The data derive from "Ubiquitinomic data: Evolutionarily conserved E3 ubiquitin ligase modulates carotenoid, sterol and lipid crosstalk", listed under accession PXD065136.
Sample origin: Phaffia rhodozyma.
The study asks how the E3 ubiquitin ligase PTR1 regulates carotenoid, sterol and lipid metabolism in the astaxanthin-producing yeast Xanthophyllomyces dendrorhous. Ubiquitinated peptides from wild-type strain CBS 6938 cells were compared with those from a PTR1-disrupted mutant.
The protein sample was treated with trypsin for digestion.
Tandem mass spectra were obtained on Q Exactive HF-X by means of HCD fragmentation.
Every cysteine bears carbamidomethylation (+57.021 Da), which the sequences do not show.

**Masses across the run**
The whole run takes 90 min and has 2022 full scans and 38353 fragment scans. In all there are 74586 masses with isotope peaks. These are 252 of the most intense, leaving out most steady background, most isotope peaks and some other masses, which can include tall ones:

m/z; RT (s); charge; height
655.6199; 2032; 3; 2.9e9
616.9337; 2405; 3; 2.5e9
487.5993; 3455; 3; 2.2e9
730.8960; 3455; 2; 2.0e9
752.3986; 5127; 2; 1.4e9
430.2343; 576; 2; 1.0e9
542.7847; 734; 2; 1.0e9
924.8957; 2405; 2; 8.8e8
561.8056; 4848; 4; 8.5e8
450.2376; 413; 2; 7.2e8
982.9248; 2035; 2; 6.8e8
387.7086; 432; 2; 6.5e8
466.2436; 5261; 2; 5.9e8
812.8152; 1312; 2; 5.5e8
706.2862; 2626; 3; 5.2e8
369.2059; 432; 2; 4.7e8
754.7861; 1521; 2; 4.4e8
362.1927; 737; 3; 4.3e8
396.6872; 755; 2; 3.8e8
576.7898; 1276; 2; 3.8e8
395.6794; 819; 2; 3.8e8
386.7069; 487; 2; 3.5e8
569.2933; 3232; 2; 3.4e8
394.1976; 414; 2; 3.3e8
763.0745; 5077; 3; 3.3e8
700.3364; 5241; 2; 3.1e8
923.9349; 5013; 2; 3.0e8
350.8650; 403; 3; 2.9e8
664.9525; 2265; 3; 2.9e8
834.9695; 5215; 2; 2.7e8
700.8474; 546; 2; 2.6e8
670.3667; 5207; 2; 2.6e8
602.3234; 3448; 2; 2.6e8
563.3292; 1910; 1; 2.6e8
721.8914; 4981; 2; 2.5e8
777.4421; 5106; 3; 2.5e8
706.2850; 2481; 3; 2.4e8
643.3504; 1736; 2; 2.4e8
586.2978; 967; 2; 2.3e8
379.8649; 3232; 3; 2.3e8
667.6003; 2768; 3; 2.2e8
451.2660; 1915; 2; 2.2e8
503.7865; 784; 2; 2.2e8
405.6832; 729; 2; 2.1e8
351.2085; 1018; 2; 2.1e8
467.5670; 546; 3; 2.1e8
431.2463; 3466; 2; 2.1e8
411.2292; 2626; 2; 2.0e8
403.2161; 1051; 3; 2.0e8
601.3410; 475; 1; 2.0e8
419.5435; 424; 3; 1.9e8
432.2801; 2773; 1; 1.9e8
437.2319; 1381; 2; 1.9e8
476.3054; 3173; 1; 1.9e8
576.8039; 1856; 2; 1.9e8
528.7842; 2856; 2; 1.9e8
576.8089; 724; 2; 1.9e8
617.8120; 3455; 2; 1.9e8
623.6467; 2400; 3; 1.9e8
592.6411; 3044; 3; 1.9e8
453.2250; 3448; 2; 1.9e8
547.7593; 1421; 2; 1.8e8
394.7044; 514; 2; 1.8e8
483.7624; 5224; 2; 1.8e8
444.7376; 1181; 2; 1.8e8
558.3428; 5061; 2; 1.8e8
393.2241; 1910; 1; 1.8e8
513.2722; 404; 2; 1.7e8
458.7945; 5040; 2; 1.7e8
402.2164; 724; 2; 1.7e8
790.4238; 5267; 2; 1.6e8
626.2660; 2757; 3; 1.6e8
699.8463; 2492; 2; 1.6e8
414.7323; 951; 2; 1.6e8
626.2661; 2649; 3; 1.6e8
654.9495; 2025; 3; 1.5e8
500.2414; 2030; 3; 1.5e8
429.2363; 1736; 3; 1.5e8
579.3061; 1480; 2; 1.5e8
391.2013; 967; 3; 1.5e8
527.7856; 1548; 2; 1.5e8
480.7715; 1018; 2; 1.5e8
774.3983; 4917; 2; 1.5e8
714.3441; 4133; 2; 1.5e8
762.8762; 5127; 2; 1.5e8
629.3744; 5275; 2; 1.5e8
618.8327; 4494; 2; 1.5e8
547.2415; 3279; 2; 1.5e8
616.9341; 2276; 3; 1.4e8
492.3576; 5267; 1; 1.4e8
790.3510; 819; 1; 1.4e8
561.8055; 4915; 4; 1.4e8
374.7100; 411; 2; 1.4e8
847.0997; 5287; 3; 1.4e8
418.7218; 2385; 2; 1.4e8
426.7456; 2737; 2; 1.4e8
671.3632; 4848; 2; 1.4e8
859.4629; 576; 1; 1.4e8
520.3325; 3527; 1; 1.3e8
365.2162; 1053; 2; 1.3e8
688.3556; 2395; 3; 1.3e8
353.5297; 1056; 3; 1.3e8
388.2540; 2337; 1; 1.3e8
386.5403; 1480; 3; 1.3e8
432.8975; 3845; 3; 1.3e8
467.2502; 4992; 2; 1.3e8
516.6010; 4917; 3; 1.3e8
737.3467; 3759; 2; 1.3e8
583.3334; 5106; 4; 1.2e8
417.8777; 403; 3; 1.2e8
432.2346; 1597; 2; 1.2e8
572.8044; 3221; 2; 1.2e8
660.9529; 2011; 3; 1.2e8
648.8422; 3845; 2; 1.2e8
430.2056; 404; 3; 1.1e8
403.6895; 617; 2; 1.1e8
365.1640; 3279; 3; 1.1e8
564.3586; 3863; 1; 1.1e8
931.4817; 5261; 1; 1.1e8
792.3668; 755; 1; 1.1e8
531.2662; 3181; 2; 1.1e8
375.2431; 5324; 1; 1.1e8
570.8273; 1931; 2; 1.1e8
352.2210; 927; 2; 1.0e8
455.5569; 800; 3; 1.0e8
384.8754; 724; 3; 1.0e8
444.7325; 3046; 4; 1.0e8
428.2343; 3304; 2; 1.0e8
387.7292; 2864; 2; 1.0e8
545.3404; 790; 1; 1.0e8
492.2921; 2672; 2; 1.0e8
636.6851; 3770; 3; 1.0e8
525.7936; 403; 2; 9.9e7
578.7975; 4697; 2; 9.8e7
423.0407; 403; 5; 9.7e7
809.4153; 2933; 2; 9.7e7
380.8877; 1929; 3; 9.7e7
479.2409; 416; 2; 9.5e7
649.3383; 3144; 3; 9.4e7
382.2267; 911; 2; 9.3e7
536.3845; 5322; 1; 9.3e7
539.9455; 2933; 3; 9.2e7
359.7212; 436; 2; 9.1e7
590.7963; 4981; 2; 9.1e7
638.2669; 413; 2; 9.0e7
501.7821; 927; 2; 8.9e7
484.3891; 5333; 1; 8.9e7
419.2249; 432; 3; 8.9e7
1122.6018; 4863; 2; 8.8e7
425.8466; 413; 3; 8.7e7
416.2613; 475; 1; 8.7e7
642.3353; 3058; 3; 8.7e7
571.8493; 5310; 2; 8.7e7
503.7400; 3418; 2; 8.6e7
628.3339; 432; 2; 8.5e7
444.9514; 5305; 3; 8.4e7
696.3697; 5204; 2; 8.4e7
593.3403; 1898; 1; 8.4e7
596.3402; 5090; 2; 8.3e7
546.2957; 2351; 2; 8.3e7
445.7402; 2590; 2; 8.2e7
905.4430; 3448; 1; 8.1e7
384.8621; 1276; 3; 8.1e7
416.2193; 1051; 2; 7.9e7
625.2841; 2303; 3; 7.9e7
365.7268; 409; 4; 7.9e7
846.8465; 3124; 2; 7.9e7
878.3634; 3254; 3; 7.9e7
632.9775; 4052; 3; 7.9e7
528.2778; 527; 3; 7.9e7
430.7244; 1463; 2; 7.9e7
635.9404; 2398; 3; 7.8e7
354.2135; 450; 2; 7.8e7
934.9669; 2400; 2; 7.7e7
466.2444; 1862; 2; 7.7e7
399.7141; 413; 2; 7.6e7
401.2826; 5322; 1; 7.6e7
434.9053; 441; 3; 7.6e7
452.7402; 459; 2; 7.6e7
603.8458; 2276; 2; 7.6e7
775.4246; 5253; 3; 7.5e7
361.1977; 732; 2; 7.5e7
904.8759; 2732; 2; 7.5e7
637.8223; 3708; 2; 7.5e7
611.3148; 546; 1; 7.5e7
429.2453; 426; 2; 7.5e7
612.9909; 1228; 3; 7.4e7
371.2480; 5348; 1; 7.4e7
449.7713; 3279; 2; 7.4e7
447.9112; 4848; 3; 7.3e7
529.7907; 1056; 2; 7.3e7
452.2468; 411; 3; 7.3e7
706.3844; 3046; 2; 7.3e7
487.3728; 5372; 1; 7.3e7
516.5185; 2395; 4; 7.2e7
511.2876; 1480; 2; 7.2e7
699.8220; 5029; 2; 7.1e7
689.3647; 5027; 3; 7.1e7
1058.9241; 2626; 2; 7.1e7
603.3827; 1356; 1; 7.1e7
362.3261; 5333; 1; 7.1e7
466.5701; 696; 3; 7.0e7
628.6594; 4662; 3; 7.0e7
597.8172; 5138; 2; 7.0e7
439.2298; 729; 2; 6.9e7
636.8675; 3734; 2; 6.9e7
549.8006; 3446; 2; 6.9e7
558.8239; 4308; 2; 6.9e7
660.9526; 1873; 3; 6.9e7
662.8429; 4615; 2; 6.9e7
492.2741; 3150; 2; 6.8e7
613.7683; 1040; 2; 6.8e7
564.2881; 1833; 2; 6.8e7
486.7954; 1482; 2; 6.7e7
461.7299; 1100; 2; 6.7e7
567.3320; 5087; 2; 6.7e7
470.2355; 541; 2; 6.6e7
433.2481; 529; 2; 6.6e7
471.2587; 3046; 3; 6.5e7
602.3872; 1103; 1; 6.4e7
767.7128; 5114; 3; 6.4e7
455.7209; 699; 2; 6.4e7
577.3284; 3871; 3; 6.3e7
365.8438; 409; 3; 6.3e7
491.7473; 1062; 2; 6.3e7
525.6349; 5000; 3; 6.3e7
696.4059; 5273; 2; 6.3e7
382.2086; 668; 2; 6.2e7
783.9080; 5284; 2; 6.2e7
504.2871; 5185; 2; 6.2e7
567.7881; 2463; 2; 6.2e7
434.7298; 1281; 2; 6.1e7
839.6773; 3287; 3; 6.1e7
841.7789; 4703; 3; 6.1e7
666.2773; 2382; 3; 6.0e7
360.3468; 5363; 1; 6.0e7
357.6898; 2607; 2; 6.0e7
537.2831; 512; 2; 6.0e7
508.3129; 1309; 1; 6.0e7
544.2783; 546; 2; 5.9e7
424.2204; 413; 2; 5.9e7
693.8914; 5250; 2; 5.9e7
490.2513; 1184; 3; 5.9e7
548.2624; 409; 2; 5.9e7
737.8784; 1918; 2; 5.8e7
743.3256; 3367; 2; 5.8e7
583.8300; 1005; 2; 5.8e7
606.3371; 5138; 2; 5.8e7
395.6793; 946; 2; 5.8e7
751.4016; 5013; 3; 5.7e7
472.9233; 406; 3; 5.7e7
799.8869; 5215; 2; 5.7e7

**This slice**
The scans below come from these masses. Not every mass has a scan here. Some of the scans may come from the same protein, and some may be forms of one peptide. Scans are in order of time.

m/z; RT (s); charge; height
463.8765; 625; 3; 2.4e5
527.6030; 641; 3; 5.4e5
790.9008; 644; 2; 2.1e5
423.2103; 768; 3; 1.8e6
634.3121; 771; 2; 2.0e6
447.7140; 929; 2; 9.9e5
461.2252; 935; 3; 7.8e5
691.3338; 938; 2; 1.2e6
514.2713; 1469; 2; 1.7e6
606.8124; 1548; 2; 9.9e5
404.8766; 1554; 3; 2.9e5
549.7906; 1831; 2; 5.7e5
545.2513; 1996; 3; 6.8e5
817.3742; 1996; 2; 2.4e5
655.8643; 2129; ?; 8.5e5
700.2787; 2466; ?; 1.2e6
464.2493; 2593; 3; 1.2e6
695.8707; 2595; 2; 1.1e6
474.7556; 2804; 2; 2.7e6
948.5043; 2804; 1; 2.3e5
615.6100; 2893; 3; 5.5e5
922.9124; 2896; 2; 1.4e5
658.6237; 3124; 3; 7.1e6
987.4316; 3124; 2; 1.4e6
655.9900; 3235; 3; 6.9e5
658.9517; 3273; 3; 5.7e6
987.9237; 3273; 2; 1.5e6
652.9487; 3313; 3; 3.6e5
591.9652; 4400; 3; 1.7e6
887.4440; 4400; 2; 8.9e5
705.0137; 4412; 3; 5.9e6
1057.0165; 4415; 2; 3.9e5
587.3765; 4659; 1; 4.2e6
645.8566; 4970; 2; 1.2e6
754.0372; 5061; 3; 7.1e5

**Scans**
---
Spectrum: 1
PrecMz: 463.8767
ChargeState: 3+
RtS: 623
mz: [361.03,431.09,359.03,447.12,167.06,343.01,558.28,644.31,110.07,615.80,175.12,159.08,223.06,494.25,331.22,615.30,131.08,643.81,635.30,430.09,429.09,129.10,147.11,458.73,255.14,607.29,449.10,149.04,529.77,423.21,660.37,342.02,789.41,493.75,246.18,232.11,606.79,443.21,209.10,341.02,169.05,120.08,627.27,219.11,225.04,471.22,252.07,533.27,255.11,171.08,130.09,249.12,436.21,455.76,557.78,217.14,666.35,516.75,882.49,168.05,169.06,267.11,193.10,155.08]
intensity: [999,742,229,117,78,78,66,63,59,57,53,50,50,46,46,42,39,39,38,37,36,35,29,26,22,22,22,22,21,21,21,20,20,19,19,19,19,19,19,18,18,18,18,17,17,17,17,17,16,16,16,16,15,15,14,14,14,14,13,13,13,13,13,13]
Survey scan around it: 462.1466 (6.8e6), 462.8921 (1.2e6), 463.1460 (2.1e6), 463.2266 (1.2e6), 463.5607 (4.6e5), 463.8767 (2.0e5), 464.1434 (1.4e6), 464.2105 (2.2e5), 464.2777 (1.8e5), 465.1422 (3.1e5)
ID: QGGDFTNHNGTGGK (fair)
Source protein: Peptidyl-prolyl cis-trans isomerase (A0A0F7SEU3, Phaffia rhodozyma), if the peptide is right
Labelled peaks: 110.07 is Imm-H; 131.08 is y3^2; 129.10 is y1-H2O; 147.11 is y1; 443.21 is y9^2; 120.08 is Imm-F; 533.27 is y6; 130.09 is y1-NH3; 516.75 is y10^2; 169.06 is b2-NH3

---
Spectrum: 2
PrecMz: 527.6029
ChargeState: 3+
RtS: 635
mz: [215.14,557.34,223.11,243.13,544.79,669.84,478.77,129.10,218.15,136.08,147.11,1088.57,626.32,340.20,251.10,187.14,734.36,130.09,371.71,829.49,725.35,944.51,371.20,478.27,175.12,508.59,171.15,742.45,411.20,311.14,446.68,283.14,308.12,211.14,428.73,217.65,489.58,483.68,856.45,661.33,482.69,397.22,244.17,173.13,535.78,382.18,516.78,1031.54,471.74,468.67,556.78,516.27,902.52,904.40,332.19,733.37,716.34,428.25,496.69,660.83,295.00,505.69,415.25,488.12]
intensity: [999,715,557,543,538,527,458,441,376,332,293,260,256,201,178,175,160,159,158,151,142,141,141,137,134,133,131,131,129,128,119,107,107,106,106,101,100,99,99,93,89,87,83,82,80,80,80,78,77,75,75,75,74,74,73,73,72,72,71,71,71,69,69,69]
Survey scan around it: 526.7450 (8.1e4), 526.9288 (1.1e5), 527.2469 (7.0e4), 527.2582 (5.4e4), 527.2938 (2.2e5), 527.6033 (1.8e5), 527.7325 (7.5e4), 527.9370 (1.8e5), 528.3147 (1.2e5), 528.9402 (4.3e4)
ID: IESYGSDSGKPK(+114.04)AK (firm)
Source protein: Peptidyl-prolyl cis-trans isomerase (A0A0F7SEU3, Phaffia rhodozyma)
Labelled peaks: 215.14 is a2; 557.34 is y4; 223.11 is internal-SY-CO; 243.13 is b2; 544.79 is y10^2; 669.84 is y12^2; 129.10 is y1-H2O; 218.15 is y2; 136.08 is Imm-Y; 147.11 is y1; 1088.57 is y10; 626.32 is y11^2; 340.20 is internal-PK(+114.04); 251.10 is internal-SY; 734.36 is y13^2; 130.09 is y1-NH3; 829.49 is y7; 725.35 is y13-H2O^2; 944.51 is y8; 742.45 is y6; 308.12 is internal-SYG; 661.33 is y12-H2O^2 13C; 535.78 is y10-H2O^2; 516.78 is y9^2 13C; 1031.54 is y9; 516.27 is y9^2; 660.83 is y12-H2O^2; 415.25 is y7^2

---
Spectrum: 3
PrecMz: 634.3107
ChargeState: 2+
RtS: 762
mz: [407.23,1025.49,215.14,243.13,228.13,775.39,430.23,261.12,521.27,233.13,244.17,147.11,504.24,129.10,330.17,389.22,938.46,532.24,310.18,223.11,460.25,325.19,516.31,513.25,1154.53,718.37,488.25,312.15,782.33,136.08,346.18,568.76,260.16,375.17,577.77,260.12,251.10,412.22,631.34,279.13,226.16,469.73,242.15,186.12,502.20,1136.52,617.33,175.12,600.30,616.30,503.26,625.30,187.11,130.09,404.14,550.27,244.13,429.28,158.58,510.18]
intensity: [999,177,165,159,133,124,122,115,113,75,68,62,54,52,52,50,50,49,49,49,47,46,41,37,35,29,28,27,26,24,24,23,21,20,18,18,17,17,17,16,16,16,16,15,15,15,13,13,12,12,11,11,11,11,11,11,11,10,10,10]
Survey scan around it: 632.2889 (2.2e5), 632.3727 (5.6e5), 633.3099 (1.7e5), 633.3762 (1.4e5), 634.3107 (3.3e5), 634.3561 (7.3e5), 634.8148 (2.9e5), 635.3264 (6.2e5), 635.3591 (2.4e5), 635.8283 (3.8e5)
Against scan 2, this peptide measures about 313.18 Da lighter. Recurring here: that scan's b2 and y1. Shifted by that mass: scan 2's y4 to 244.17 (y2 here), y6 to 429.28 (y4 here), y7 to 516.31 (y5 here), y8 to 631.34 (y6 here), y9 to 718.37 (y7 here).
ID: IESYGSDSGKPK (firm)
Source protein: Peptidyl-prolyl cis-trans isomerase (A0A0F7SEU3, Phaffia rhodozyma)
Labelled peaks: 1025.49 is y10; 215.14 is a2; 243.13 is b2; 775.39 is y8; 244.17 is y2; 147.11 is y1; 504.24 is y10-H2O^2; 129.10 is y1-H2O; 330.17 is b3; 938.46 is y9; 532.24 is b5-H2O; 516.31 is y5; 513.25 is y10^2; 1154.53 is y11; 718.37 is y7; 312.15 is b3-H2O; 136.08 is Imm-Y; 568.76 is y11-H2O^2; 577.77 is y11^2; 631.34 is y6; 226.16 is y2-H2O; 469.73 is y9^2; 1136.52 is y11-H2O; 130.09 is y1-NH3; 429.28 is y4

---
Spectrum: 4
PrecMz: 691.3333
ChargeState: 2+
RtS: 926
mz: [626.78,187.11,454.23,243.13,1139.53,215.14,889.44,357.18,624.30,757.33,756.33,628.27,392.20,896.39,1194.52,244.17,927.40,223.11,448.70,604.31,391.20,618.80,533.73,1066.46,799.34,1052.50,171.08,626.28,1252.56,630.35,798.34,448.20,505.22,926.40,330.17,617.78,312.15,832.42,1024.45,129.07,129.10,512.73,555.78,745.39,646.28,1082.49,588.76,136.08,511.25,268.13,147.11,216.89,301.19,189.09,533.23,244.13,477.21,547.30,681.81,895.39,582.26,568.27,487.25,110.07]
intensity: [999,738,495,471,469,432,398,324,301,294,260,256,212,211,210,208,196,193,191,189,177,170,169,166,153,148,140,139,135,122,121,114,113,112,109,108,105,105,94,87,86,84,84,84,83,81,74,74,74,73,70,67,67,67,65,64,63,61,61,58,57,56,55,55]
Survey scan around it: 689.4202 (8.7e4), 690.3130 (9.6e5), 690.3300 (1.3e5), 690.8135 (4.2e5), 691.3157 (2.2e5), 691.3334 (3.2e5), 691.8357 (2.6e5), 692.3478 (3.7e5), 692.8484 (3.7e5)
Compared with scan 3, this peptide measures about 114.05 Da heavier. The peaks in common include that scan's b2, b3, y1 and y2. Moved by the same mass: scan 3's y5 to 630.35, y6 to 745.39, y7 to 832.42, y8 to 889.44, y9 to 1052.50.
ID: IESYGSDSGK(+114.04)PK (firm)
Source protein: Peptidyl-prolyl cis-trans isomerase (A0A0F7SEU3, Phaffia rhodozyma)
Labelled peaks: 243.13 is b2; 1139.53 is y10; 215.14 is a2; 889.44 is y8; 244.17 is y2; 1052.50 is y9; 626.28 is y11-NH3^2; 630.35 is y5; 330.17 is b3; 312.15 is b3-H2O; 832.42 is y7; 129.10 is y1-H2O; 745.39 is y6; 136.08 is Imm-Y; 147.11 is y1

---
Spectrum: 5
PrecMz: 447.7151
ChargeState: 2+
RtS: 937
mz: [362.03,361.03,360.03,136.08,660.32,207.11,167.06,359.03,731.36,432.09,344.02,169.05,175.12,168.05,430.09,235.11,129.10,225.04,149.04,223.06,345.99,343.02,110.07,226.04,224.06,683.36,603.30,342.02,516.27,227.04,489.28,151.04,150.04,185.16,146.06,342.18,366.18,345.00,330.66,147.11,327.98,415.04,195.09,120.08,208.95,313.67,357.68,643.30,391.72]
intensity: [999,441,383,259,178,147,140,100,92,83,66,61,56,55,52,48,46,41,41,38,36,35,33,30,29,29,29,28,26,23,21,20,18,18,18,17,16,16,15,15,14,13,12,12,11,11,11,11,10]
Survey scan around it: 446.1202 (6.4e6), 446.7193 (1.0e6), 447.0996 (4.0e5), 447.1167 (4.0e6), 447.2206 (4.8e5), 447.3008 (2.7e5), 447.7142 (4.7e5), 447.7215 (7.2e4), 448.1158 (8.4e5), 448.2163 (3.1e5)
ID: YAGSGFHR (firm)
Source protein: Peptidyl-prolyl cis-trans isomerase (A0A0F7SEU3, Phaffia rhodozyma)
Labelled peaks: 136.08 is Imm-Y; 660.32 is y6; 207.11 is a2; 731.36 is y7; 175.12 is y1; 235.11 is b2; 110.07 is Imm-H; 603.30 is y5; 516.27 is y4; 366.18 is y7^2; 330.66 is y6^2; 120.08 is Imm-F; 643.30 is y6-NH3

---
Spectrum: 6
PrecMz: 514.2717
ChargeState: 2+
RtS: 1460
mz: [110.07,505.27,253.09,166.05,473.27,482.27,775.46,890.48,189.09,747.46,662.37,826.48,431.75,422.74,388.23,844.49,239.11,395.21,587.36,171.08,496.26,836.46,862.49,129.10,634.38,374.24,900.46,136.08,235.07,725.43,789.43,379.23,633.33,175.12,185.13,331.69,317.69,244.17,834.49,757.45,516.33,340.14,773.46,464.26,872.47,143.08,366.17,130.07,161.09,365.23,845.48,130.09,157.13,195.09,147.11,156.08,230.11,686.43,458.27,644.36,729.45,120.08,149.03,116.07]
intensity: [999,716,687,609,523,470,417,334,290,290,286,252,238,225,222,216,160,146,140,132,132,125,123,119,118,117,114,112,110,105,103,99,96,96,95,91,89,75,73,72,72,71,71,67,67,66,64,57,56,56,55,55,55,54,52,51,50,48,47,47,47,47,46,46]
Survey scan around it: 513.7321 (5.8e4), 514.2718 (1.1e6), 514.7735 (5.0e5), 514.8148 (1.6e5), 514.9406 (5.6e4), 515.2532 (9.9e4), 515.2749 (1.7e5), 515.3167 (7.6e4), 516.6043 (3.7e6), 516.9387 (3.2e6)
ID: HTRPGLLSM(+15.99) (firm)
Source protein: Peptidyl-prolyl cis-trans isomerase (A0A0F7SEU3, Phaffia rhodozyma)
Labelled peaks: 110.07 is Imm-H; 505.27 is prec-H2O^2; 253.09 is y2; 166.05 is y1; 482.27 is prec-CH4SO^2; 775.46 is b7; 890.48 is y8; 189.09 is y2-CH4SO; 747.46 is a7; 662.37 is b6; 826.48 is y8-CH4SO; 431.75 is b8^2; 422.74 is b8-H2O^2; 388.23 is b7^2; 844.49 is b8-H2O; 239.11 is b2; 395.21 is b3; 862.49 is b8; 634.38 is a6; 235.07 is y2-H2O; 725.43 is y7-CH4SO; 789.43 is y7; 379.23 is b7-H2O^2; 633.33 is y6; 331.69 is b6^2; 834.49 is a8; 757.45 is b7-H2O; 872.47 is y8-H2O; 366.17 is y3; 644.36 is b6-H2O

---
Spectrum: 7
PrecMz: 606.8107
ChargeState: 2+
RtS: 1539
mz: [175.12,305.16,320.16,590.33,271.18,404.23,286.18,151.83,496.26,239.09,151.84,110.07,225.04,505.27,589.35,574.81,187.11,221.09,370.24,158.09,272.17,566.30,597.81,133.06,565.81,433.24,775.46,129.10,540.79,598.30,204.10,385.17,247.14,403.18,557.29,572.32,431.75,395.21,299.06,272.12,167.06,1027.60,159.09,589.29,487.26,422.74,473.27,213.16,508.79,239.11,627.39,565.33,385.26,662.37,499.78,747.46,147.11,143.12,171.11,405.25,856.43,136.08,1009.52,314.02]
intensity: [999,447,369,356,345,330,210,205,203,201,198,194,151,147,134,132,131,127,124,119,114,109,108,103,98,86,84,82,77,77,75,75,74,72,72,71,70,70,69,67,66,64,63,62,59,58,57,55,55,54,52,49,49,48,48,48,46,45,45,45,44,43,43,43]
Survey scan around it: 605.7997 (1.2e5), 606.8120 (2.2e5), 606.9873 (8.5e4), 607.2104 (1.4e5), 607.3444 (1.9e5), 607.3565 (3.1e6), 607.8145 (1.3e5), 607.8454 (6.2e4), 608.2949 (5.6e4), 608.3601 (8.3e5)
Compared with scan 6, the neutral mass is about 185.08 Da heavier. Recurring here: that scan's b2, b3, b6, b7 and b8^2.
ID: HTRPGLLSM(+15.99)AN (firm)
Source protein: Peptidyl-prolyl cis-trans isomerase (A0A0F7SEU3, Phaffia rhodozyma)
Labelled peaks: 496.26 is b9-H2O^2; 110.07 is Imm-H; 505.27 is b9^2; 574.81 is prec-CH4SO^2; 597.81 is prec-H2O^2; 133.06 is y1; 775.46 is b7; 540.79 is b10^2; 598.30 is prec-NH3^2; 204.10 is y2; 431.75 is b8^2; 395.21 is b3; 422.74 is b8-H2O^2; 239.11 is b2; 662.37 is b6; 747.46 is a7; 1009.52 is b9

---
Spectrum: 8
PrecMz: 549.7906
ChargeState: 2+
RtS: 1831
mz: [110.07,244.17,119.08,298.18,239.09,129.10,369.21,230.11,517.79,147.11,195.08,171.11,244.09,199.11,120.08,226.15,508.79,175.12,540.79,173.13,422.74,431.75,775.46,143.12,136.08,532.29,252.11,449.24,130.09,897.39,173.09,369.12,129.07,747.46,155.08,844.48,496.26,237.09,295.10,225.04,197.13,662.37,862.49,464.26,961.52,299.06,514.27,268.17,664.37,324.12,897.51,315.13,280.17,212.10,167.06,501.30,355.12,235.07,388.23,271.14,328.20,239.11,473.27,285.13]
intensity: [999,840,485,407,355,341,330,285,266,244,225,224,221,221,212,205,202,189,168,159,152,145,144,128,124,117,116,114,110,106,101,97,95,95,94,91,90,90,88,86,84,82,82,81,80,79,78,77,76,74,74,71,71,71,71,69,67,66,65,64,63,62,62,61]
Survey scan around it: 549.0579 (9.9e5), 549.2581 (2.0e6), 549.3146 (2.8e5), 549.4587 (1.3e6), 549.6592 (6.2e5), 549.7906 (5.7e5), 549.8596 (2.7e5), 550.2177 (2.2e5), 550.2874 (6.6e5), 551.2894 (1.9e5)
Compared with scan 6, this peptide measures about 71.04 Da heavier. Recurring here: scan 6's b2, b6, b7, b7^2, b8 and b8^2. Shifted by that mass: scan 6's y1 to 237.09 (y2 here), y2 to 324.12 (y3 here), y8 to 961.52 (y9 here).
ID: HTRPGLLSM(+15.99)A (fair)
Source protein: Peptidyl-prolyl cis-trans isomerase (A0A0F7SEU3, Phaffia rhodozyma), if the peptide is right
Labelled peaks: 110.07 is Imm-H; 517.79 is prec-CH4SO^2; 540.79 is prec-H2O^2; 422.74 is b8-H2O^2; 431.75 is b8^2; 775.46 is b7; 173.09 is y2-CH4SO; 747.46 is a7; 844.48 is b8-H2O; 496.26 is b9-H2O^2; 237.09 is y2; 662.37 is b6; 862.49 is b8; 961.52 is y9; 268.17 is internal-PGL; 324.12 is y3; 388.23 is b7^2; 239.11 is b2

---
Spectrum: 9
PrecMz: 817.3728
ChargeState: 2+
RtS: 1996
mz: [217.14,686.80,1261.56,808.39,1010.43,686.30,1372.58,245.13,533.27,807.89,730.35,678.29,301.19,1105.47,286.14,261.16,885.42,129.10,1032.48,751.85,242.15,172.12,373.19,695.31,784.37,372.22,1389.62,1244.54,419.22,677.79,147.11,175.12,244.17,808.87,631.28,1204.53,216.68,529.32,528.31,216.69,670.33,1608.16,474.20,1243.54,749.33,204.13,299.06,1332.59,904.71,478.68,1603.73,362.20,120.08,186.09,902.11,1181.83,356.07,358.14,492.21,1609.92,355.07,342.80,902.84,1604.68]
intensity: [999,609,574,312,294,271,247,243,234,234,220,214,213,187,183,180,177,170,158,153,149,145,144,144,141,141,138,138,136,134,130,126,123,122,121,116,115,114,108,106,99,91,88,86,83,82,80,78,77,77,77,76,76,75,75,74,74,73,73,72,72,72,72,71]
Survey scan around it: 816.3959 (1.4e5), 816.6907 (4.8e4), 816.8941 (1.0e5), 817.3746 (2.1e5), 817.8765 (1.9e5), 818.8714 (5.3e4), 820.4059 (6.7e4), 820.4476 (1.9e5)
ID: MLQGGDFTNHNGTGGK (firm)
Source protein: Peptidyl-prolyl cis-trans isomerase (A0A0F7SEU3, Phaffia rhodozyma)
Labelled peaks: 217.14 is a2; 686.80 is y14-NH3^2; 1261.56 is y13; 686.30 is y14-H2O^2; 1372.58 is y14-NH3; 245.13 is b2; 533.27 is y6; 678.29 is b13-H2O^2; 261.16 is y3; 885.42 is y9; 129.10 is y1-H2O; 1032.48 is y10; 751.85 is y15^2; 242.15 is internal-LQ; 373.19 is b3; 695.31 is y14^2; 784.37 is y8; 1389.62 is y14; 1244.54 is y13-NH3; 419.22 is y5; 147.11 is y1; 631.28 is y13^2; 1204.53 is y12; 670.33 is y7; 1243.54 is y13-H2O; 749.33 is b7; 204.13 is y2; 362.20 is y4; 120.08 is Imm-F; 186.09 is internal-QG; 358.14 is internal-QGGD

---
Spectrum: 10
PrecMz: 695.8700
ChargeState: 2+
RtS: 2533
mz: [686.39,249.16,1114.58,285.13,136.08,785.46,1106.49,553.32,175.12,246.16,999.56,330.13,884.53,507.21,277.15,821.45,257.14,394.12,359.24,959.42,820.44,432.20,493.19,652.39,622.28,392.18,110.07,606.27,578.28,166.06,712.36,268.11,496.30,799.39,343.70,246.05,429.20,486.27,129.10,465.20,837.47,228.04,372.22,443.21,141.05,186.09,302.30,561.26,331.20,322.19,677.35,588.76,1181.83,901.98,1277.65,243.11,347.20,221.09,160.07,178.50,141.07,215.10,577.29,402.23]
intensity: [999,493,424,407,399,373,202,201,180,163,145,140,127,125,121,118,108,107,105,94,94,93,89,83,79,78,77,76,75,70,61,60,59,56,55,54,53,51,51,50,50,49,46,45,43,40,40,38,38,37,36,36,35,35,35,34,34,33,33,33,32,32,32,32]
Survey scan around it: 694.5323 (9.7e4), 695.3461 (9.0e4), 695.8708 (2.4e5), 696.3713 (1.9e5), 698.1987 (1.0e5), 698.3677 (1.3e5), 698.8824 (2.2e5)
ID: LYDDVVPK(+114.04)TAR (firm)
Source protein: Peptidyl-prolyl cis-trans isomerase (A0A0F7SEU3, Phaffia rhodozyma)
Labelled peaks: 686.39 is y5; 249.16 is a2; 1114.58 is y9; 136.08 is Imm-Y; 785.46 is y6; 175.12 is y1; 246.16 is y2; 999.56 is y8; 330.13 is internal-DDV; 884.53 is y7; 507.21 is b4; 277.15 is b2; 394.12 is internal-YDD; 493.19 is internal-YDDV; 392.18 is b3; 606.27 is b5; 578.28 is a5; 343.70 is y5^2; 429.20 is internal-DDVV; 1277.65 is y10; 347.20 is y3; 215.10 is internal-DV

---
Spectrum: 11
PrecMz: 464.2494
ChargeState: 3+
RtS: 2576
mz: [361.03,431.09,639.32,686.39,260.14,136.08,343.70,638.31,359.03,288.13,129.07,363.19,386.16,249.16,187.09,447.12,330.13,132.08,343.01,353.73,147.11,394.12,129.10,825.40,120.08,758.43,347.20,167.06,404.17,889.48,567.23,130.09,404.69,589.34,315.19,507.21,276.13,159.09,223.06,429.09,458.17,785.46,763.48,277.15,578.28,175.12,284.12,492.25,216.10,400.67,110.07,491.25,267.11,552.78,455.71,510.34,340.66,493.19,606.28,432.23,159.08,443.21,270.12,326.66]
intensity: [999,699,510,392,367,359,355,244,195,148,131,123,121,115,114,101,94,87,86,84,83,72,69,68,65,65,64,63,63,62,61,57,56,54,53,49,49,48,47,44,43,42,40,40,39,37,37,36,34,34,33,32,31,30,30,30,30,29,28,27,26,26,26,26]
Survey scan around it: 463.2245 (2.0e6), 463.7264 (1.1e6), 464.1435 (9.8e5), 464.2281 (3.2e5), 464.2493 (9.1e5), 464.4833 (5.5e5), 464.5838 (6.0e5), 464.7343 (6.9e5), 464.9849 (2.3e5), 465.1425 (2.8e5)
Same neutral mass as scan 10, at another charge. Shared peaks include that scan's b2, b4, b5, y1, y3, y5, y5^2 and y6.
ID: LYDDVVPK(+114.04)TAR (firm)
Source protein: Peptidyl-prolyl cis-trans isomerase (A0A0F7SEU3, Phaffia rhodozyma)
Labelled peaks: 686.39 is y5; 136.08 is Imm-Y; 343.70 is y5^2; 249.16 is a2; 330.13 is internal-DDV; 394.12 is internal-YDD; 347.20 is y3; 589.34 is y4; 507.21 is b4; 785.46 is y6; 277.15 is b2; 578.28 is a5; 175.12 is y1; 606.28 is b5
Likely also present: HEHYLASQMGLRPGMK (4+), giving 147.11 is y1; 267.11 is b2; 404.17 is b3; 432.23 is y4; 567.23 is b4; 758.43 is y7; 889.48 is y8

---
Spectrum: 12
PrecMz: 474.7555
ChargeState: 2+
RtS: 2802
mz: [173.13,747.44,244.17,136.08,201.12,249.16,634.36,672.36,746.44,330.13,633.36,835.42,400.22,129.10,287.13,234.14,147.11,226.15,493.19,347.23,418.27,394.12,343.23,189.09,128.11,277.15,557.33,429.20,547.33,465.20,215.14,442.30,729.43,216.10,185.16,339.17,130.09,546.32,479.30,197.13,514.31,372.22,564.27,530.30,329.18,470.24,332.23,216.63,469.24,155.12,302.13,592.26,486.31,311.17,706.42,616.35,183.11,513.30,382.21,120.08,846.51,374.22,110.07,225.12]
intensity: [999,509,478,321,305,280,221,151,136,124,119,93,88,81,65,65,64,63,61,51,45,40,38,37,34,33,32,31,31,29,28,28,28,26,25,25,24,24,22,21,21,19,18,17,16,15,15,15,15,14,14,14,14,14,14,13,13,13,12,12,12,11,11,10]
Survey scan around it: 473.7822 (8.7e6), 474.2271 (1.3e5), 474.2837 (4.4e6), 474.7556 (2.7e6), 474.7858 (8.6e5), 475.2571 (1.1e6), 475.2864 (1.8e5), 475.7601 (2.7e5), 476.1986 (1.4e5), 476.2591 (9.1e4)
Relative to scan 10, the neutral mass is about 442.23 Da lighter. The peaks in common include scan 10's b2. Moved by the same mass: that scan's y5 to 244.17 (y2 here), y6 to 343.23 (y3 here), y7 to 442.30 (y4 here), y8 to 557.33 (y5 here), y9 to 672.36 (y6 here).
ID: LYDDVVPK (firm)
Source protein: Peptidyl-prolyl cis-trans isomerase (A0A0F7SEU3, Phaffia rhodozyma)
Labelled peaks: 244.17 is y2; 136.08 is Imm-Y; 249.16 is a2; 672.36 is y6; 330.13 is internal-DDV; 835.42 is y7; 129.10 is y1-H2O; 147.11 is y1; 226.15 is y2-H2O; 493.19 is internal-YDDV; 394.12 is internal-YDD; 343.23 is y3; 277.15 is b2; 557.33 is y5; 429.20 is internal-DDVV; 442.30 is y4; 130.09 is y1-NH3
Likely also present: TVISQALSK (2+), giving 201.12 is b2; 234.14 is y2; 347.23 is y3; 418.27 is y4; 546.32 is y5; 633.36 is y6; 746.44 is y7

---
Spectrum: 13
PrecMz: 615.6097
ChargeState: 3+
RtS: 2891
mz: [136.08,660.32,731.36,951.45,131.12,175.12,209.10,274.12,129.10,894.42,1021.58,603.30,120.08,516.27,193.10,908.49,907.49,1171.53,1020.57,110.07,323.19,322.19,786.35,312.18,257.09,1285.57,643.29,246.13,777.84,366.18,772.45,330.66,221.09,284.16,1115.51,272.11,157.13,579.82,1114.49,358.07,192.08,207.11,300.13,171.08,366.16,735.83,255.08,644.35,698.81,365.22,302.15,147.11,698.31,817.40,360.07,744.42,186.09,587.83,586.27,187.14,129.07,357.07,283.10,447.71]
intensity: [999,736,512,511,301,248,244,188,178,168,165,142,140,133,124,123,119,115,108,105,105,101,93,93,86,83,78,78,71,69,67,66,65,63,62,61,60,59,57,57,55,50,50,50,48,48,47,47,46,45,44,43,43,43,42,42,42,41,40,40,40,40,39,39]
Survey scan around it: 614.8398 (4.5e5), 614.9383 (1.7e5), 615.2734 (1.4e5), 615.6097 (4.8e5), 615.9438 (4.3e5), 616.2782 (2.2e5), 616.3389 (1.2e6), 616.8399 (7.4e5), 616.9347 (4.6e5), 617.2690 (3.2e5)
Relative to scan 5, the neutral mass is about 950.39 Da heavier. Recurring here: scan 5's y1, y4, y5, y6, y6^2, y7 and y7^2.
ID: LCTGQNGYGYAGSGFHR (firm)
Source protein: Peptidyl-prolyl cis-trans isomerase (A0A0F7SEU3, Phaffia rhodozyma)
Labelled peaks: 136.08 is Imm-Y; 660.32 is y6; 731.36 is y7; 951.45 is y9; 175.12 is y1; 274.12 is b2; 894.42 is y8; 603.30 is y5; 120.08 is Imm-F; 516.27 is y4; 193.10 is internal-GY-CO; 1171.53 is y11; 110.07 is Imm-H; 786.35 is y15^2; 312.18 is y2; 1285.57 is y12; 643.29 is y12^2; 246.13 is a2; 777.84 is y15-NH3^2; 366.18 is y7^2; 330.66 is y6^2; 221.09 is internal-GY; 300.13 is internal-GQN; 735.83 is y14^2; 698.81 is y13-NH3^2; 302.15 is y5^2; 698.31 is y13-H2O^2; 186.09 is internal-GQ; 586.27 is y11^2; 129.07 is internal-AG; 447.71 is y8^2

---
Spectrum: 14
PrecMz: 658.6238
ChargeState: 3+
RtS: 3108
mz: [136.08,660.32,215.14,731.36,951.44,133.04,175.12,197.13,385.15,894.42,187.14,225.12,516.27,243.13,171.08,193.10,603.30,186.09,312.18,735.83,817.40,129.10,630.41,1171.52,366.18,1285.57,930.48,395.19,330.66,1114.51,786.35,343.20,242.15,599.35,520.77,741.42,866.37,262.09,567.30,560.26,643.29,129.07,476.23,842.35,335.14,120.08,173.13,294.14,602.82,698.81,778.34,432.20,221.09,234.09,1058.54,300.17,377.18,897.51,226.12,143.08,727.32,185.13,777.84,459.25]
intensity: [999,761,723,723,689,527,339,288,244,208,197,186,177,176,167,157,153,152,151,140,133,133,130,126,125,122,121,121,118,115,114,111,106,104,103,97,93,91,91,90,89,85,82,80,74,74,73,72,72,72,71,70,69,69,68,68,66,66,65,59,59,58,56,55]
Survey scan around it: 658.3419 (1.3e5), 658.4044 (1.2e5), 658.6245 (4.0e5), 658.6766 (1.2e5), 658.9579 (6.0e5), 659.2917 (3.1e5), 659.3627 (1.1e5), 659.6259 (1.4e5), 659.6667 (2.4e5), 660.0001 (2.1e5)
Against scan 13, the neutral mass is about 129.04 Da heavier. The peaks in common include that scan's y7^2, y8, y9, y11, y12, y12^2, y14^2 and y15^2.
ID: ELCTGQNGYGYAGSGFHR (firm)
Source protein: Peptidyl-prolyl cis-trans isomerase (A0A0F7SEU3, Phaffia rhodozyma)
Labelled peaks: 136.08 is Imm-Y; 660.32 is y6; 215.14 is a2; 731.36 is y7; 951.44 is y9; 133.04 is Imm-C(cam); 175.12 is y1; 385.15 is b3-H2O; 894.42 is y8; 225.12 is b2-H2O; 516.27 is y4; 243.13 is b2; 193.10 is internal-GY-CO; 603.30 is y5; 186.09 is internal-GQ; 312.18 is y2; 735.83 is y14^2; 1171.52 is y11; 366.18 is y7^2; 1285.57 is y12; 330.66 is y6^2; 1114.51 is y10; 786.35 is y15^2; 866.37 is y16^2; 262.09 is internal-CT; 643.29 is y12^2; 129.07 is internal-AG; 476.23 is y9^2; 842.35 is b8-H2O; 335.14 is internal-NGY; 120.08 is Imm-F; 698.81 is y13-NH3^2; 778.34 is y15-NH3^2 13C; 221.09 is internal-GY; 234.09 is internal-CT-CO; 727.32 is y14-NH3^2; 777.84 is y15-NH3^2; 459.25 is y3

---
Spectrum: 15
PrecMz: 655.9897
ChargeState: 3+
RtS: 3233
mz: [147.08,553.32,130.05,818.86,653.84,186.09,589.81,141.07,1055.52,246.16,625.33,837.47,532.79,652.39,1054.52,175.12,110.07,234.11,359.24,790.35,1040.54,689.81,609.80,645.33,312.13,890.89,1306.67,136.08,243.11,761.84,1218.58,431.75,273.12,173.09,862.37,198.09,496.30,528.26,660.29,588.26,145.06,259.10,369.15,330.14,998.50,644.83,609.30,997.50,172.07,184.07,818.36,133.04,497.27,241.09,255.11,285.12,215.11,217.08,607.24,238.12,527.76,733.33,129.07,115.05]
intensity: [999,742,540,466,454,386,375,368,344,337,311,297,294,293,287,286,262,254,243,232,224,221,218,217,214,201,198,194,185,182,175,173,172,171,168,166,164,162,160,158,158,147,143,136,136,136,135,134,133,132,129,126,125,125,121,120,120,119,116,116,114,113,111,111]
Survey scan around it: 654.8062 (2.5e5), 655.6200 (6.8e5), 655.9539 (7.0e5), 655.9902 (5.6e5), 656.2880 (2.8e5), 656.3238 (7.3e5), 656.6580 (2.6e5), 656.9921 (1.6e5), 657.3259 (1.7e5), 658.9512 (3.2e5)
ID: HTRPGLLSMANAGPGTNGSQ (good)
Source protein: Peptidyl-prolyl cis-trans isomerase (A0A0F7SEU3, Phaffia rhodozyma)
Labelled peaks: 147.08 is y1; 130.05 is y1-NH3; 653.84 is b13^2; 589.81 is b11^2; 625.33 is b12^2; 532.79 is b10^2; 110.07 is Imm-H; 234.11 is y2; 645.33 is b13-NH3^2; 1306.67 is b13; 243.11 is internal-NAG; 431.75 is b8^2; 273.12 is y3-H2O; 660.29 is y7; 259.10 is internal-NGS; 330.14 is internal-GTNG; 644.83 is b13-H2O^2; 497.27 is b9^2; 241.09 is internal-NGS-H2O; 217.08 is y2-NH3; 129.07 is y1-H2O

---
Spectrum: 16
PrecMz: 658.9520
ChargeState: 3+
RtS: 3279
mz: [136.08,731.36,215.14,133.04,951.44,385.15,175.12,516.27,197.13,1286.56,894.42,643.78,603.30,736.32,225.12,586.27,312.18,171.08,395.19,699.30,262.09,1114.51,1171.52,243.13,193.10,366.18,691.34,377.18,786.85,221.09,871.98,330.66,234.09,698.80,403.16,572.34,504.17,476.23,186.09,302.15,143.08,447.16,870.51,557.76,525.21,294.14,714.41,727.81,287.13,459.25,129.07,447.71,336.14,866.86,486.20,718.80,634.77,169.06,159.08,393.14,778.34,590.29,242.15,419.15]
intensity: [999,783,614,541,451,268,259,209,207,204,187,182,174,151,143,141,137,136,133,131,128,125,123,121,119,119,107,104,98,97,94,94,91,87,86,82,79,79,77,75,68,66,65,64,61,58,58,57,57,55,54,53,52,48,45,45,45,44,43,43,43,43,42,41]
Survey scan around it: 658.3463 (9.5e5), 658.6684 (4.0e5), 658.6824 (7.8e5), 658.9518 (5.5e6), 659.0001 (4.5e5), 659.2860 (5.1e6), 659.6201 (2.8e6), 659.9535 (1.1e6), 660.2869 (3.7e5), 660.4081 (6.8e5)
Against scan 14, the neutral mass is about 0.98 Da heavier. The peaks in common include that scan's y6^2, y7, y7^2, y8, y9, y9^2, y10 and y11. Shifted by that mass, divided by the ion's charge: that scan's y12 to 1286.56, y12^2 to 643.78, y14^2 to 736.32, y15^2 to 786.85, y16^2 to 866.86.
ID: ELCTGQN(+0.98)GYGYAGSGFHR (firm)
Source protein: Peptidyl-prolyl cis-trans isomerase (A0A0F7SEU3, Phaffia rhodozyma)
Labelled peaks: 136.08 is Imm-Y; 731.36 is y7; 215.14 is a2; 133.04 is Imm-C(cam); 951.44 is y9; 385.15 is b3-H2O; 175.12 is y1; 516.27 is y4; 1286.56 is y12; 894.42 is y8; 643.78 is y12^2; 603.30 is y5; 736.32 is y14^2; 225.12 is b2-H2O; 586.27 is y11^2; 312.18 is y2; 699.30 is y13-NH3^2; 262.09 is internal-CT; 1114.51 is y10; 1171.52 is y11; 243.13 is b2; 193.10 is internal-GY-CO; 366.18 is y7^2; 786.85 is y15^2; 221.09 is internal-GY; 330.66 is y6^2; 234.09 is internal-CT-CO; 698.80 is y13-H2O^2; 403.16 is b3; 476.23 is y9^2; 186.09 is internal-GQ; 302.15 is y5^2; 447.16 is internal-CTGQ; 557.76 is y10^2; 727.81 is y14-NH3^2; 287.13 is internal-TGQ; 459.25 is y3; 129.07 is internal-AG; 447.71 is y8^2; 866.86 is y16^2; 486.20 is b4-H2O; 634.77 is y12-H2O^2; 159.08 is internal-TG; 393.14 is internal-N(+0.98)GYG; 778.34 is y15-NH3^2

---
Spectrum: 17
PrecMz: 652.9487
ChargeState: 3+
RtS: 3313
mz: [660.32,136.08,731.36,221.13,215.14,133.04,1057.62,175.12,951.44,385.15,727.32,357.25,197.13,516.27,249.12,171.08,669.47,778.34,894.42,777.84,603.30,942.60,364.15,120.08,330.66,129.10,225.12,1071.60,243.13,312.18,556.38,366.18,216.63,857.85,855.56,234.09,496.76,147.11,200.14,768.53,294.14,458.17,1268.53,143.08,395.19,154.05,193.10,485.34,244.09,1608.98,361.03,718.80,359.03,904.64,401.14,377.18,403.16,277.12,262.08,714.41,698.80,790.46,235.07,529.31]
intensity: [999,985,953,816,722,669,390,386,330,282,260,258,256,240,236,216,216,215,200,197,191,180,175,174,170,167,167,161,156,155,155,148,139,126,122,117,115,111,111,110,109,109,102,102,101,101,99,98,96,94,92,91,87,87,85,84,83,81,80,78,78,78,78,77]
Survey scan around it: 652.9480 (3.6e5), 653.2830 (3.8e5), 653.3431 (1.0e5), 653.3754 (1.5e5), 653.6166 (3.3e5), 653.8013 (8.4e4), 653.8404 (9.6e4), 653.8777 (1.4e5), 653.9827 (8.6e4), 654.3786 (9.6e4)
Against scan 14, the neutral mass is about 17.03 Da lighter. Shared peaks include that scan's y4, y5, y6, y6^2, y7, y7^2, y8 and y9. Moved by the same mass, divided by the ion's charge: that scan's y12 to 1268.53, y14^2 to 727.32, y15^2 to 777.84, y16^2 to 857.85.
ID: ELCTGQN(-17.03)GYGYAGSGFHR (tentative) / ELCTGQ(-17.03)NGYGYAGSGFHR (speculative)
Positional isomers that this scan does not fully resolve.
Source protein: Peptidyl-prolyl cis-trans isomerase (A0A0F7SEU3, Phaffia rhodozyma), if the peptide is right
Labelled peaks for the first candidate: 660.32 is y6; 136.08 is Imm-Y; 731.36 is y7; 215.14 is a2; 133.04 is Imm-C(cam); 175.12 is y1; 951.44 is y9; 385.15 is b3-H2O; 727.32 is y14^2; 516.27 is y4; 778.34 is y15^2 13C; 894.42 is y8; 777.84 is y15^2; 603.30 is y5; 120.08 is Imm-F; 330.66 is y6^2; 225.12 is b2-H2O; 243.13 is b2; 312.18 is y2; 366.18 is y7^2; 857.85 is y16^2; 234.09 is internal-CT-CO; 1268.53 is y12; 718.80 is y14-NH3^2; 403.16 is b3; 262.08 is internal-CT; 698.80 is y13^2

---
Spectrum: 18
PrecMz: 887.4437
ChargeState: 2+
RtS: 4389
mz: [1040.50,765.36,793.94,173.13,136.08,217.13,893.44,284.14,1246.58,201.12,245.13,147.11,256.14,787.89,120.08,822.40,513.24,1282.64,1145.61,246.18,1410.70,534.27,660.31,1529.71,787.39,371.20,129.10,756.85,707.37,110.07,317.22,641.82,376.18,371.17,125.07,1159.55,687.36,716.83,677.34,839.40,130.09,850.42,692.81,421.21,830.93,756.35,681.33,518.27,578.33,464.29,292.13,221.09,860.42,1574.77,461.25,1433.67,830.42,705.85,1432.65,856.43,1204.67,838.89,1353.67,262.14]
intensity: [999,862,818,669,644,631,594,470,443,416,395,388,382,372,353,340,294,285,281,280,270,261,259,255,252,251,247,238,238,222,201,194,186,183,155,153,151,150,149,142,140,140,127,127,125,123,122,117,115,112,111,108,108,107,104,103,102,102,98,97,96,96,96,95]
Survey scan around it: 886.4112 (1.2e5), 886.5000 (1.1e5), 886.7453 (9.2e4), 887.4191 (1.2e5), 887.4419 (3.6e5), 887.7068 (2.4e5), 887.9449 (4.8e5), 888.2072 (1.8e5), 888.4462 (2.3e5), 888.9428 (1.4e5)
ID: SIYGAK(+114.04)FADENFAVK (firm)
Source protein: Peptidyl-prolyl cis-trans isomerase (A0A0F7SEU3, Phaffia rhodozyma)
Labelled peaks: 1040.50 is y9; 173.13 is a2; 136.08 is Imm-Y; 893.44 is y8; 201.12 is b2; 147.11 is y1; 787.89 is y13^2 13C; 120.08 is Imm-F; 822.40 is y7; 1282.64 is y10; 246.18 is y2; 1410.70 is y12; 534.27 is b9^2; 787.39 is y13^2; 371.20 is internal-GAK(+114.04); 129.10 is y1-H2O; 707.37 is y6; 317.22 is y3; 641.82 is y10^2; 677.34 is y11^2; 130.09 is y1-NH3; 421.21 is b4; 518.27 is internal-GAK(+114.04)F; 578.33 is y5; 464.29 is y4; 292.13 is internal-YGA; 221.09 is internal-YG; 461.25 is internal-AK(+114.04)F; 705.85 is y12^2; 1353.67 is y11

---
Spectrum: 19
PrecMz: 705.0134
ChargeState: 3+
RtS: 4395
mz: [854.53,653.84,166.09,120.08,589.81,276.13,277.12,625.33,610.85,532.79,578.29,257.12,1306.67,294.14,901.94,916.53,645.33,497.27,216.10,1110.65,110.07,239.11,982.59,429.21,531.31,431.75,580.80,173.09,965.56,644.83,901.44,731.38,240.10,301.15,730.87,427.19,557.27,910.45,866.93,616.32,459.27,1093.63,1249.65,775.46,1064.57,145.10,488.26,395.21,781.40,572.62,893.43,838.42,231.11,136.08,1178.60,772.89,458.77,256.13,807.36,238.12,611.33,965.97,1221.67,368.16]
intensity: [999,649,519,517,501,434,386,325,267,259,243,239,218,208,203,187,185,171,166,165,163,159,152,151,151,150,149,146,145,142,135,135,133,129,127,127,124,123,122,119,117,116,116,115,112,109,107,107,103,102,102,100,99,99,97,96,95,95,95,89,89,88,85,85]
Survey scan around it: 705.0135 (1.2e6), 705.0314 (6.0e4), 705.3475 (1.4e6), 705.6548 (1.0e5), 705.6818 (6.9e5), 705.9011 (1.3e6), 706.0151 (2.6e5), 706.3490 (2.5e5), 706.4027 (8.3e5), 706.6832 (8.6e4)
Compared with scan 15, this peptide measures about 147.07 Da heavier. Shared peaks include that scan's b8^2, b9^2, b10^2, b11^2, b12^2, b13 and b13^2. Shifted by that mass: that scan's y1 to 294.14 (y2 here), y7 to 807.36 (y8 here).
ID: HTRPGLLSMANAGPGTNGSQF (firm)
Source protein: Peptidyl-prolyl cis-trans isomerase (A0A0F7SEU3, Phaffia rhodozyma)
Labelled peaks: 653.84 is b13^2; 166.09 is y1; 120.08 is Imm-F; 589.81 is b11^2; 276.13 is y2-H2O; 277.12 is y2-NH3; 625.33 is b12^2; 532.79 is b10^2; 257.12 is internal-ANA; 1306.67 is b13; 294.14 is y2; 901.94 is b19-NH3^2; 645.33 is b13-NH3^2; 497.27 is b9^2; 216.10 is internal-TN; 110.07 is Imm-H; 239.11 is b2; 431.75 is b8^2; 580.80 is b11-H2O^2; 644.83 is b13-H2O^2; 901.44 is b19-H2O^2; 731.38 is b15^2 13C; 730.87 is b15^2; 427.19 is internal-PGTNG; 910.45 is b19^2; 866.93 is b18^2; 616.32 is b12-H2O^2; 1249.65 is b12; 775.46 is b7; 1064.57 is b10; 488.26 is b9-H2O^2; 395.21 is b3; 781.40 is b16^2; 838.42 is b17^2; 1178.60 is b11; 772.89 is b16-NH3^2; 256.13 is internal-PGT; 807.36 is y8; 238.12 is internal-PGT-H2O; 965.97 is b20-NH3^2

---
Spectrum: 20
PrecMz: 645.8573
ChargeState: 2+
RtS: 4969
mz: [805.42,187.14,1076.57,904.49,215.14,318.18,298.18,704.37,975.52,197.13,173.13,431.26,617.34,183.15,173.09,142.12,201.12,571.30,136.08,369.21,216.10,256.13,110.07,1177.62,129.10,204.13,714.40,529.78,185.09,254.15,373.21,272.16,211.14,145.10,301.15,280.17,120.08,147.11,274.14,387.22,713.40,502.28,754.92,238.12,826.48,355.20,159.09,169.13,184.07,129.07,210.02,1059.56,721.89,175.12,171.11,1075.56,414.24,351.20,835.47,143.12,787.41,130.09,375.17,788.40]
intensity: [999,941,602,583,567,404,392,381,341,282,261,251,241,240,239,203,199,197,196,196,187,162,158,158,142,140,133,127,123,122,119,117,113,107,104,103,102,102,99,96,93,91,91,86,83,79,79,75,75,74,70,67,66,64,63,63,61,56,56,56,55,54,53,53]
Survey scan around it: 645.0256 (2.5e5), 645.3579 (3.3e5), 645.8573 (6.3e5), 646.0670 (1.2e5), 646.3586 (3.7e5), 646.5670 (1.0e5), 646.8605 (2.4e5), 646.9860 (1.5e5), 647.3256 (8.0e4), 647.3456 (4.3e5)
ID: ITTAVTSWLNGK (firm)
Source protein: Peptidyl-prolyl cis-trans isomerase (A0A0F7SEU3, Phaffia rhodozyma)
Labelled peaks: 805.42 is y7; 187.14 is a2; 1076.57 is y10; 904.49 is y8; 215.14 is b2; 318.18 is y3; 298.18 is b3-H2O; 704.37 is y6; 975.52 is y9; 197.13 is b2-H2O; 173.13 is internal-VT-CO; 431.26 is y4; 617.34 is y5; 173.09 is internal-TA; 201.12 is internal-VT; 369.21 is b4-H2O; 256.13 is internal-TTA-H2O; 1177.62 is y11; 129.10 is y1-H2O; 204.13 is y2; 529.78 is y10-H2O^2; 254.15 is internal-TAV-H2O; 373.21 is internal-TTAV; 272.16 is internal-TAV; 145.10 is internal-TA-CO; 301.15 is y3-NH3; 147.11 is y1; 274.14 is internal-TTA; 387.22 is b4; 159.09 is Imm-W; 1059.56 is y10-NH3; 171.11 is internal-AV; 414.24 is y4-NH3; 143.12 is internal-AV-CO; 787.41 is y7-H2O; 130.09 is y1-NH3; 375.17 is internal-TSW; 788.40 is y7-NH3

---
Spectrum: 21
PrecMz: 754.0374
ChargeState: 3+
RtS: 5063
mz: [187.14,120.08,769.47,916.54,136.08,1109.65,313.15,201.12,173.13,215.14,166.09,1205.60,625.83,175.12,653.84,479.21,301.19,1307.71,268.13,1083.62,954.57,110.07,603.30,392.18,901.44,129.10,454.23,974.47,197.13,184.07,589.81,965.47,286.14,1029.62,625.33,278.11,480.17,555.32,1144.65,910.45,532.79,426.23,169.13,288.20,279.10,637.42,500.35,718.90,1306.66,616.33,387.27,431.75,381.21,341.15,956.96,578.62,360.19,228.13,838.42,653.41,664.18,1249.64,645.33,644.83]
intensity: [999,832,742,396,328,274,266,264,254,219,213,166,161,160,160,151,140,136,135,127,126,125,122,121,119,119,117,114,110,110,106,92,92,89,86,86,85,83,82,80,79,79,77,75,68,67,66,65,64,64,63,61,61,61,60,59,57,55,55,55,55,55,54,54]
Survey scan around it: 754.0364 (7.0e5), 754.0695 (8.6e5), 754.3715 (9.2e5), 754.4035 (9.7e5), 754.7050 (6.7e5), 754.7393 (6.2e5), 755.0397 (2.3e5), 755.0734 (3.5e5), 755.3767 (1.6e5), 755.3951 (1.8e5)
Relative to scan 19, this peptide measures about 147.07 Da heavier. The peaks in common include scan 19's b11^2, b12, b12^2, b13, b13^2, b17^2, b19^2 and y1.
ID: HTRPGLLSMANAGPGTNGSQFF (good)
Source protein: Peptidyl-prolyl cis-trans isomerase (A0A0F7SEU3, Phaffia rhodozyma)
Labelled peaks: 120.08 is Imm-F; 313.15 is y2; 166.09 is y1; 653.84 is b13^2; 110.07 is Imm-H; 901.44 is b19-H2O^2; 974.47 is b20^2; 589.81 is b11^2; 965.47 is b20-H2O^2; 625.33 is b12^2; 910.45 is b19^2; 532.79 is b10^2; 1306.66 is b13; 616.33 is b12-H2O^2; 431.75 is b8^2; 838.42 is b17^2; 1249.64 is b12; 645.33 is b13-NH3^2; 644.83 is b13-H2O^2

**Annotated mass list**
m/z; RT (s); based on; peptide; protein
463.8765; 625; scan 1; QGGDFTNHNGTGGK (uncertain); Peptidyl-prolyl cis-trans isomerase (A0A0F7SEU3), if the peptide is right
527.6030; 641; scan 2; IESYGSDSGKPK(+114.04)AK; Peptidyl-prolyl cis-trans isomerase (A0A0F7SEU3)
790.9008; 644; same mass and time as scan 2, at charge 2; IESYGSDSGKPK(+114.04)AK; Peptidyl-prolyl cis-trans isomerase (A0A0F7SEU3)
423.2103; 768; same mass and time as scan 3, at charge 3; IESYGSDSGKPK; Peptidyl-prolyl cis-trans isomerase (A0A0F7SEU3)
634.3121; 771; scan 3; IESYGSDSGKPK; Peptidyl-prolyl cis-trans isomerase (A0A0F7SEU3)
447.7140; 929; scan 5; YAGSGFHR; Peptidyl-prolyl cis-trans isomerase (A0A0F7SEU3)
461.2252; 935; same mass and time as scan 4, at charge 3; IESYGSDSGK(+114.04)PK; Peptidyl-prolyl cis-trans isomerase (A0A0F7SEU3)
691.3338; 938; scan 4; IESYGSDSGK(+114.04)PK; Peptidyl-prolyl cis-trans isomerase (A0A0F7SEU3)
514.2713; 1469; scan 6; HTRPGLLSM(+15.99); Peptidyl-prolyl cis-trans isomerase (A0A0F7SEU3)
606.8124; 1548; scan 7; HTRPGLLSM(+15.99)AN; Peptidyl-prolyl cis-trans isomerase (A0A0F7SEU3)
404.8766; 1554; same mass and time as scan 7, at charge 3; HTRPGLLSM(+15.99)AN; Peptidyl-prolyl cis-trans isomerase (A0A0F7SEU3)
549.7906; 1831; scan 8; HTRPGLLSM(+15.99)A (uncertain); Peptidyl-prolyl cis-trans isomerase (A0A0F7SEU3), if the peptide is right
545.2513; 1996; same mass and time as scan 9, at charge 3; MLQGGDFTNHNGTGGK; Peptidyl-prolyl cis-trans isomerase (A0A0F7SEU3)
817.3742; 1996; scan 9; MLQGGDFTNHNGTGGK; Peptidyl-prolyl cis-trans isomerase (A0A0F7SEU3)
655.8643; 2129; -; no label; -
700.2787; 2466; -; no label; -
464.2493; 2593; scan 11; LYDDVVPK(+114.04)TAR; Peptidyl-prolyl cis-trans isomerase (A0A0F7SEU3)
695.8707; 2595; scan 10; LYDDVVPK(+114.04)TAR; Peptidyl-prolyl cis-trans isomerase (A0A0F7SEU3)
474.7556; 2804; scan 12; LYDDVVPK; Peptidyl-prolyl cis-trans isomerase (A0A0F7SEU3)
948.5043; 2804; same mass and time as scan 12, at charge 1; LYDDVVPK; Peptidyl-prolyl cis-trans isomerase (A0A0F7SEU3)
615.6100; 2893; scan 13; LCTGQNGYGYAGSGFHR; Peptidyl-prolyl cis-trans isomerase (A0A0F7SEU3)
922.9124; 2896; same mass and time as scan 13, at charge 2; LCTGQNGYGYAGSGFHR; Peptidyl-prolyl cis-trans isomerase (A0A0F7SEU3)
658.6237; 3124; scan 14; ELCTGQNGYGYAGSGFHR; Peptidyl-prolyl cis-trans isomerase (A0A0F7SEU3)
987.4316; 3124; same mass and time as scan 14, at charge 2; ELCTGQNGYGYAGSGFHR; Peptidyl-prolyl cis-trans isomerase (A0A0F7SEU3)
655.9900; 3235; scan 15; HTRPGLLSMANAGPGTNGSQ; Peptidyl-prolyl cis-trans isomerase (A0A0F7SEU3)
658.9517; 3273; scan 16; ELCTGQN(+0.98)GYGYAGSGFHR; Peptidyl-prolyl cis-trans isomerase (A0A0F7SEU3)
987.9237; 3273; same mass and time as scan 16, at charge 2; ELCTGQN(+0.98)GYGYAGSGFHR; Peptidyl-prolyl cis-trans isomerase (A0A0F7SEU3)
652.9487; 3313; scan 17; ELCTGQN(-17.03)GYGYAGSGFHR (uncertain); Peptidyl-prolyl cis-trans isomerase (A0A0F7SEU3), if the peptide is right
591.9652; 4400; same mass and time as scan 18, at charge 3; SIYGAK(+114.04)FADENFAVK; Peptidyl-prolyl cis-trans isomerase (A0A0F7SEU3)
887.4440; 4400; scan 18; SIYGAK(+114.04)FADENFAVK; Peptidyl-prolyl cis-trans isomerase (A0A0F7SEU3)
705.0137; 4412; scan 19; HTRPGLLSMANAGPGTNGSQF; Peptidyl-prolyl cis-trans isomerase (A0A0F7SEU3)
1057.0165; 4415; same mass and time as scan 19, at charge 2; HTRPGLLSMANAGPGTNGSQF; Peptidyl-prolyl cis-trans isomerase (A0A0F7SEU3)
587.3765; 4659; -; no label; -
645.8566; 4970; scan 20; ITTAVTSWLNGK; Peptidyl-prolyl cis-trans isomerase (A0A0F7SEU3)
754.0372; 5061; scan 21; HTRPGLLSMANAGPGTNGSQFF; Peptidyl-prolyl cis-trans isomerase (A0A0F7SEU3)

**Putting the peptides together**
- Scans 2, 3, 4, 5, 6, 7, 9, 10, 11, 12, 13, 14, 15, 16, 18, 19, 20 and 21: 15 peptides of Peptidyl-prolyl cis-trans isomerase (A0A0F7SEU3, Phaffia rhodozyma). These scans cover residues 22-32, 36-53, 59-123 and 140-153 of its 162 residues. Scans 1, 8 and 17 may belong here too.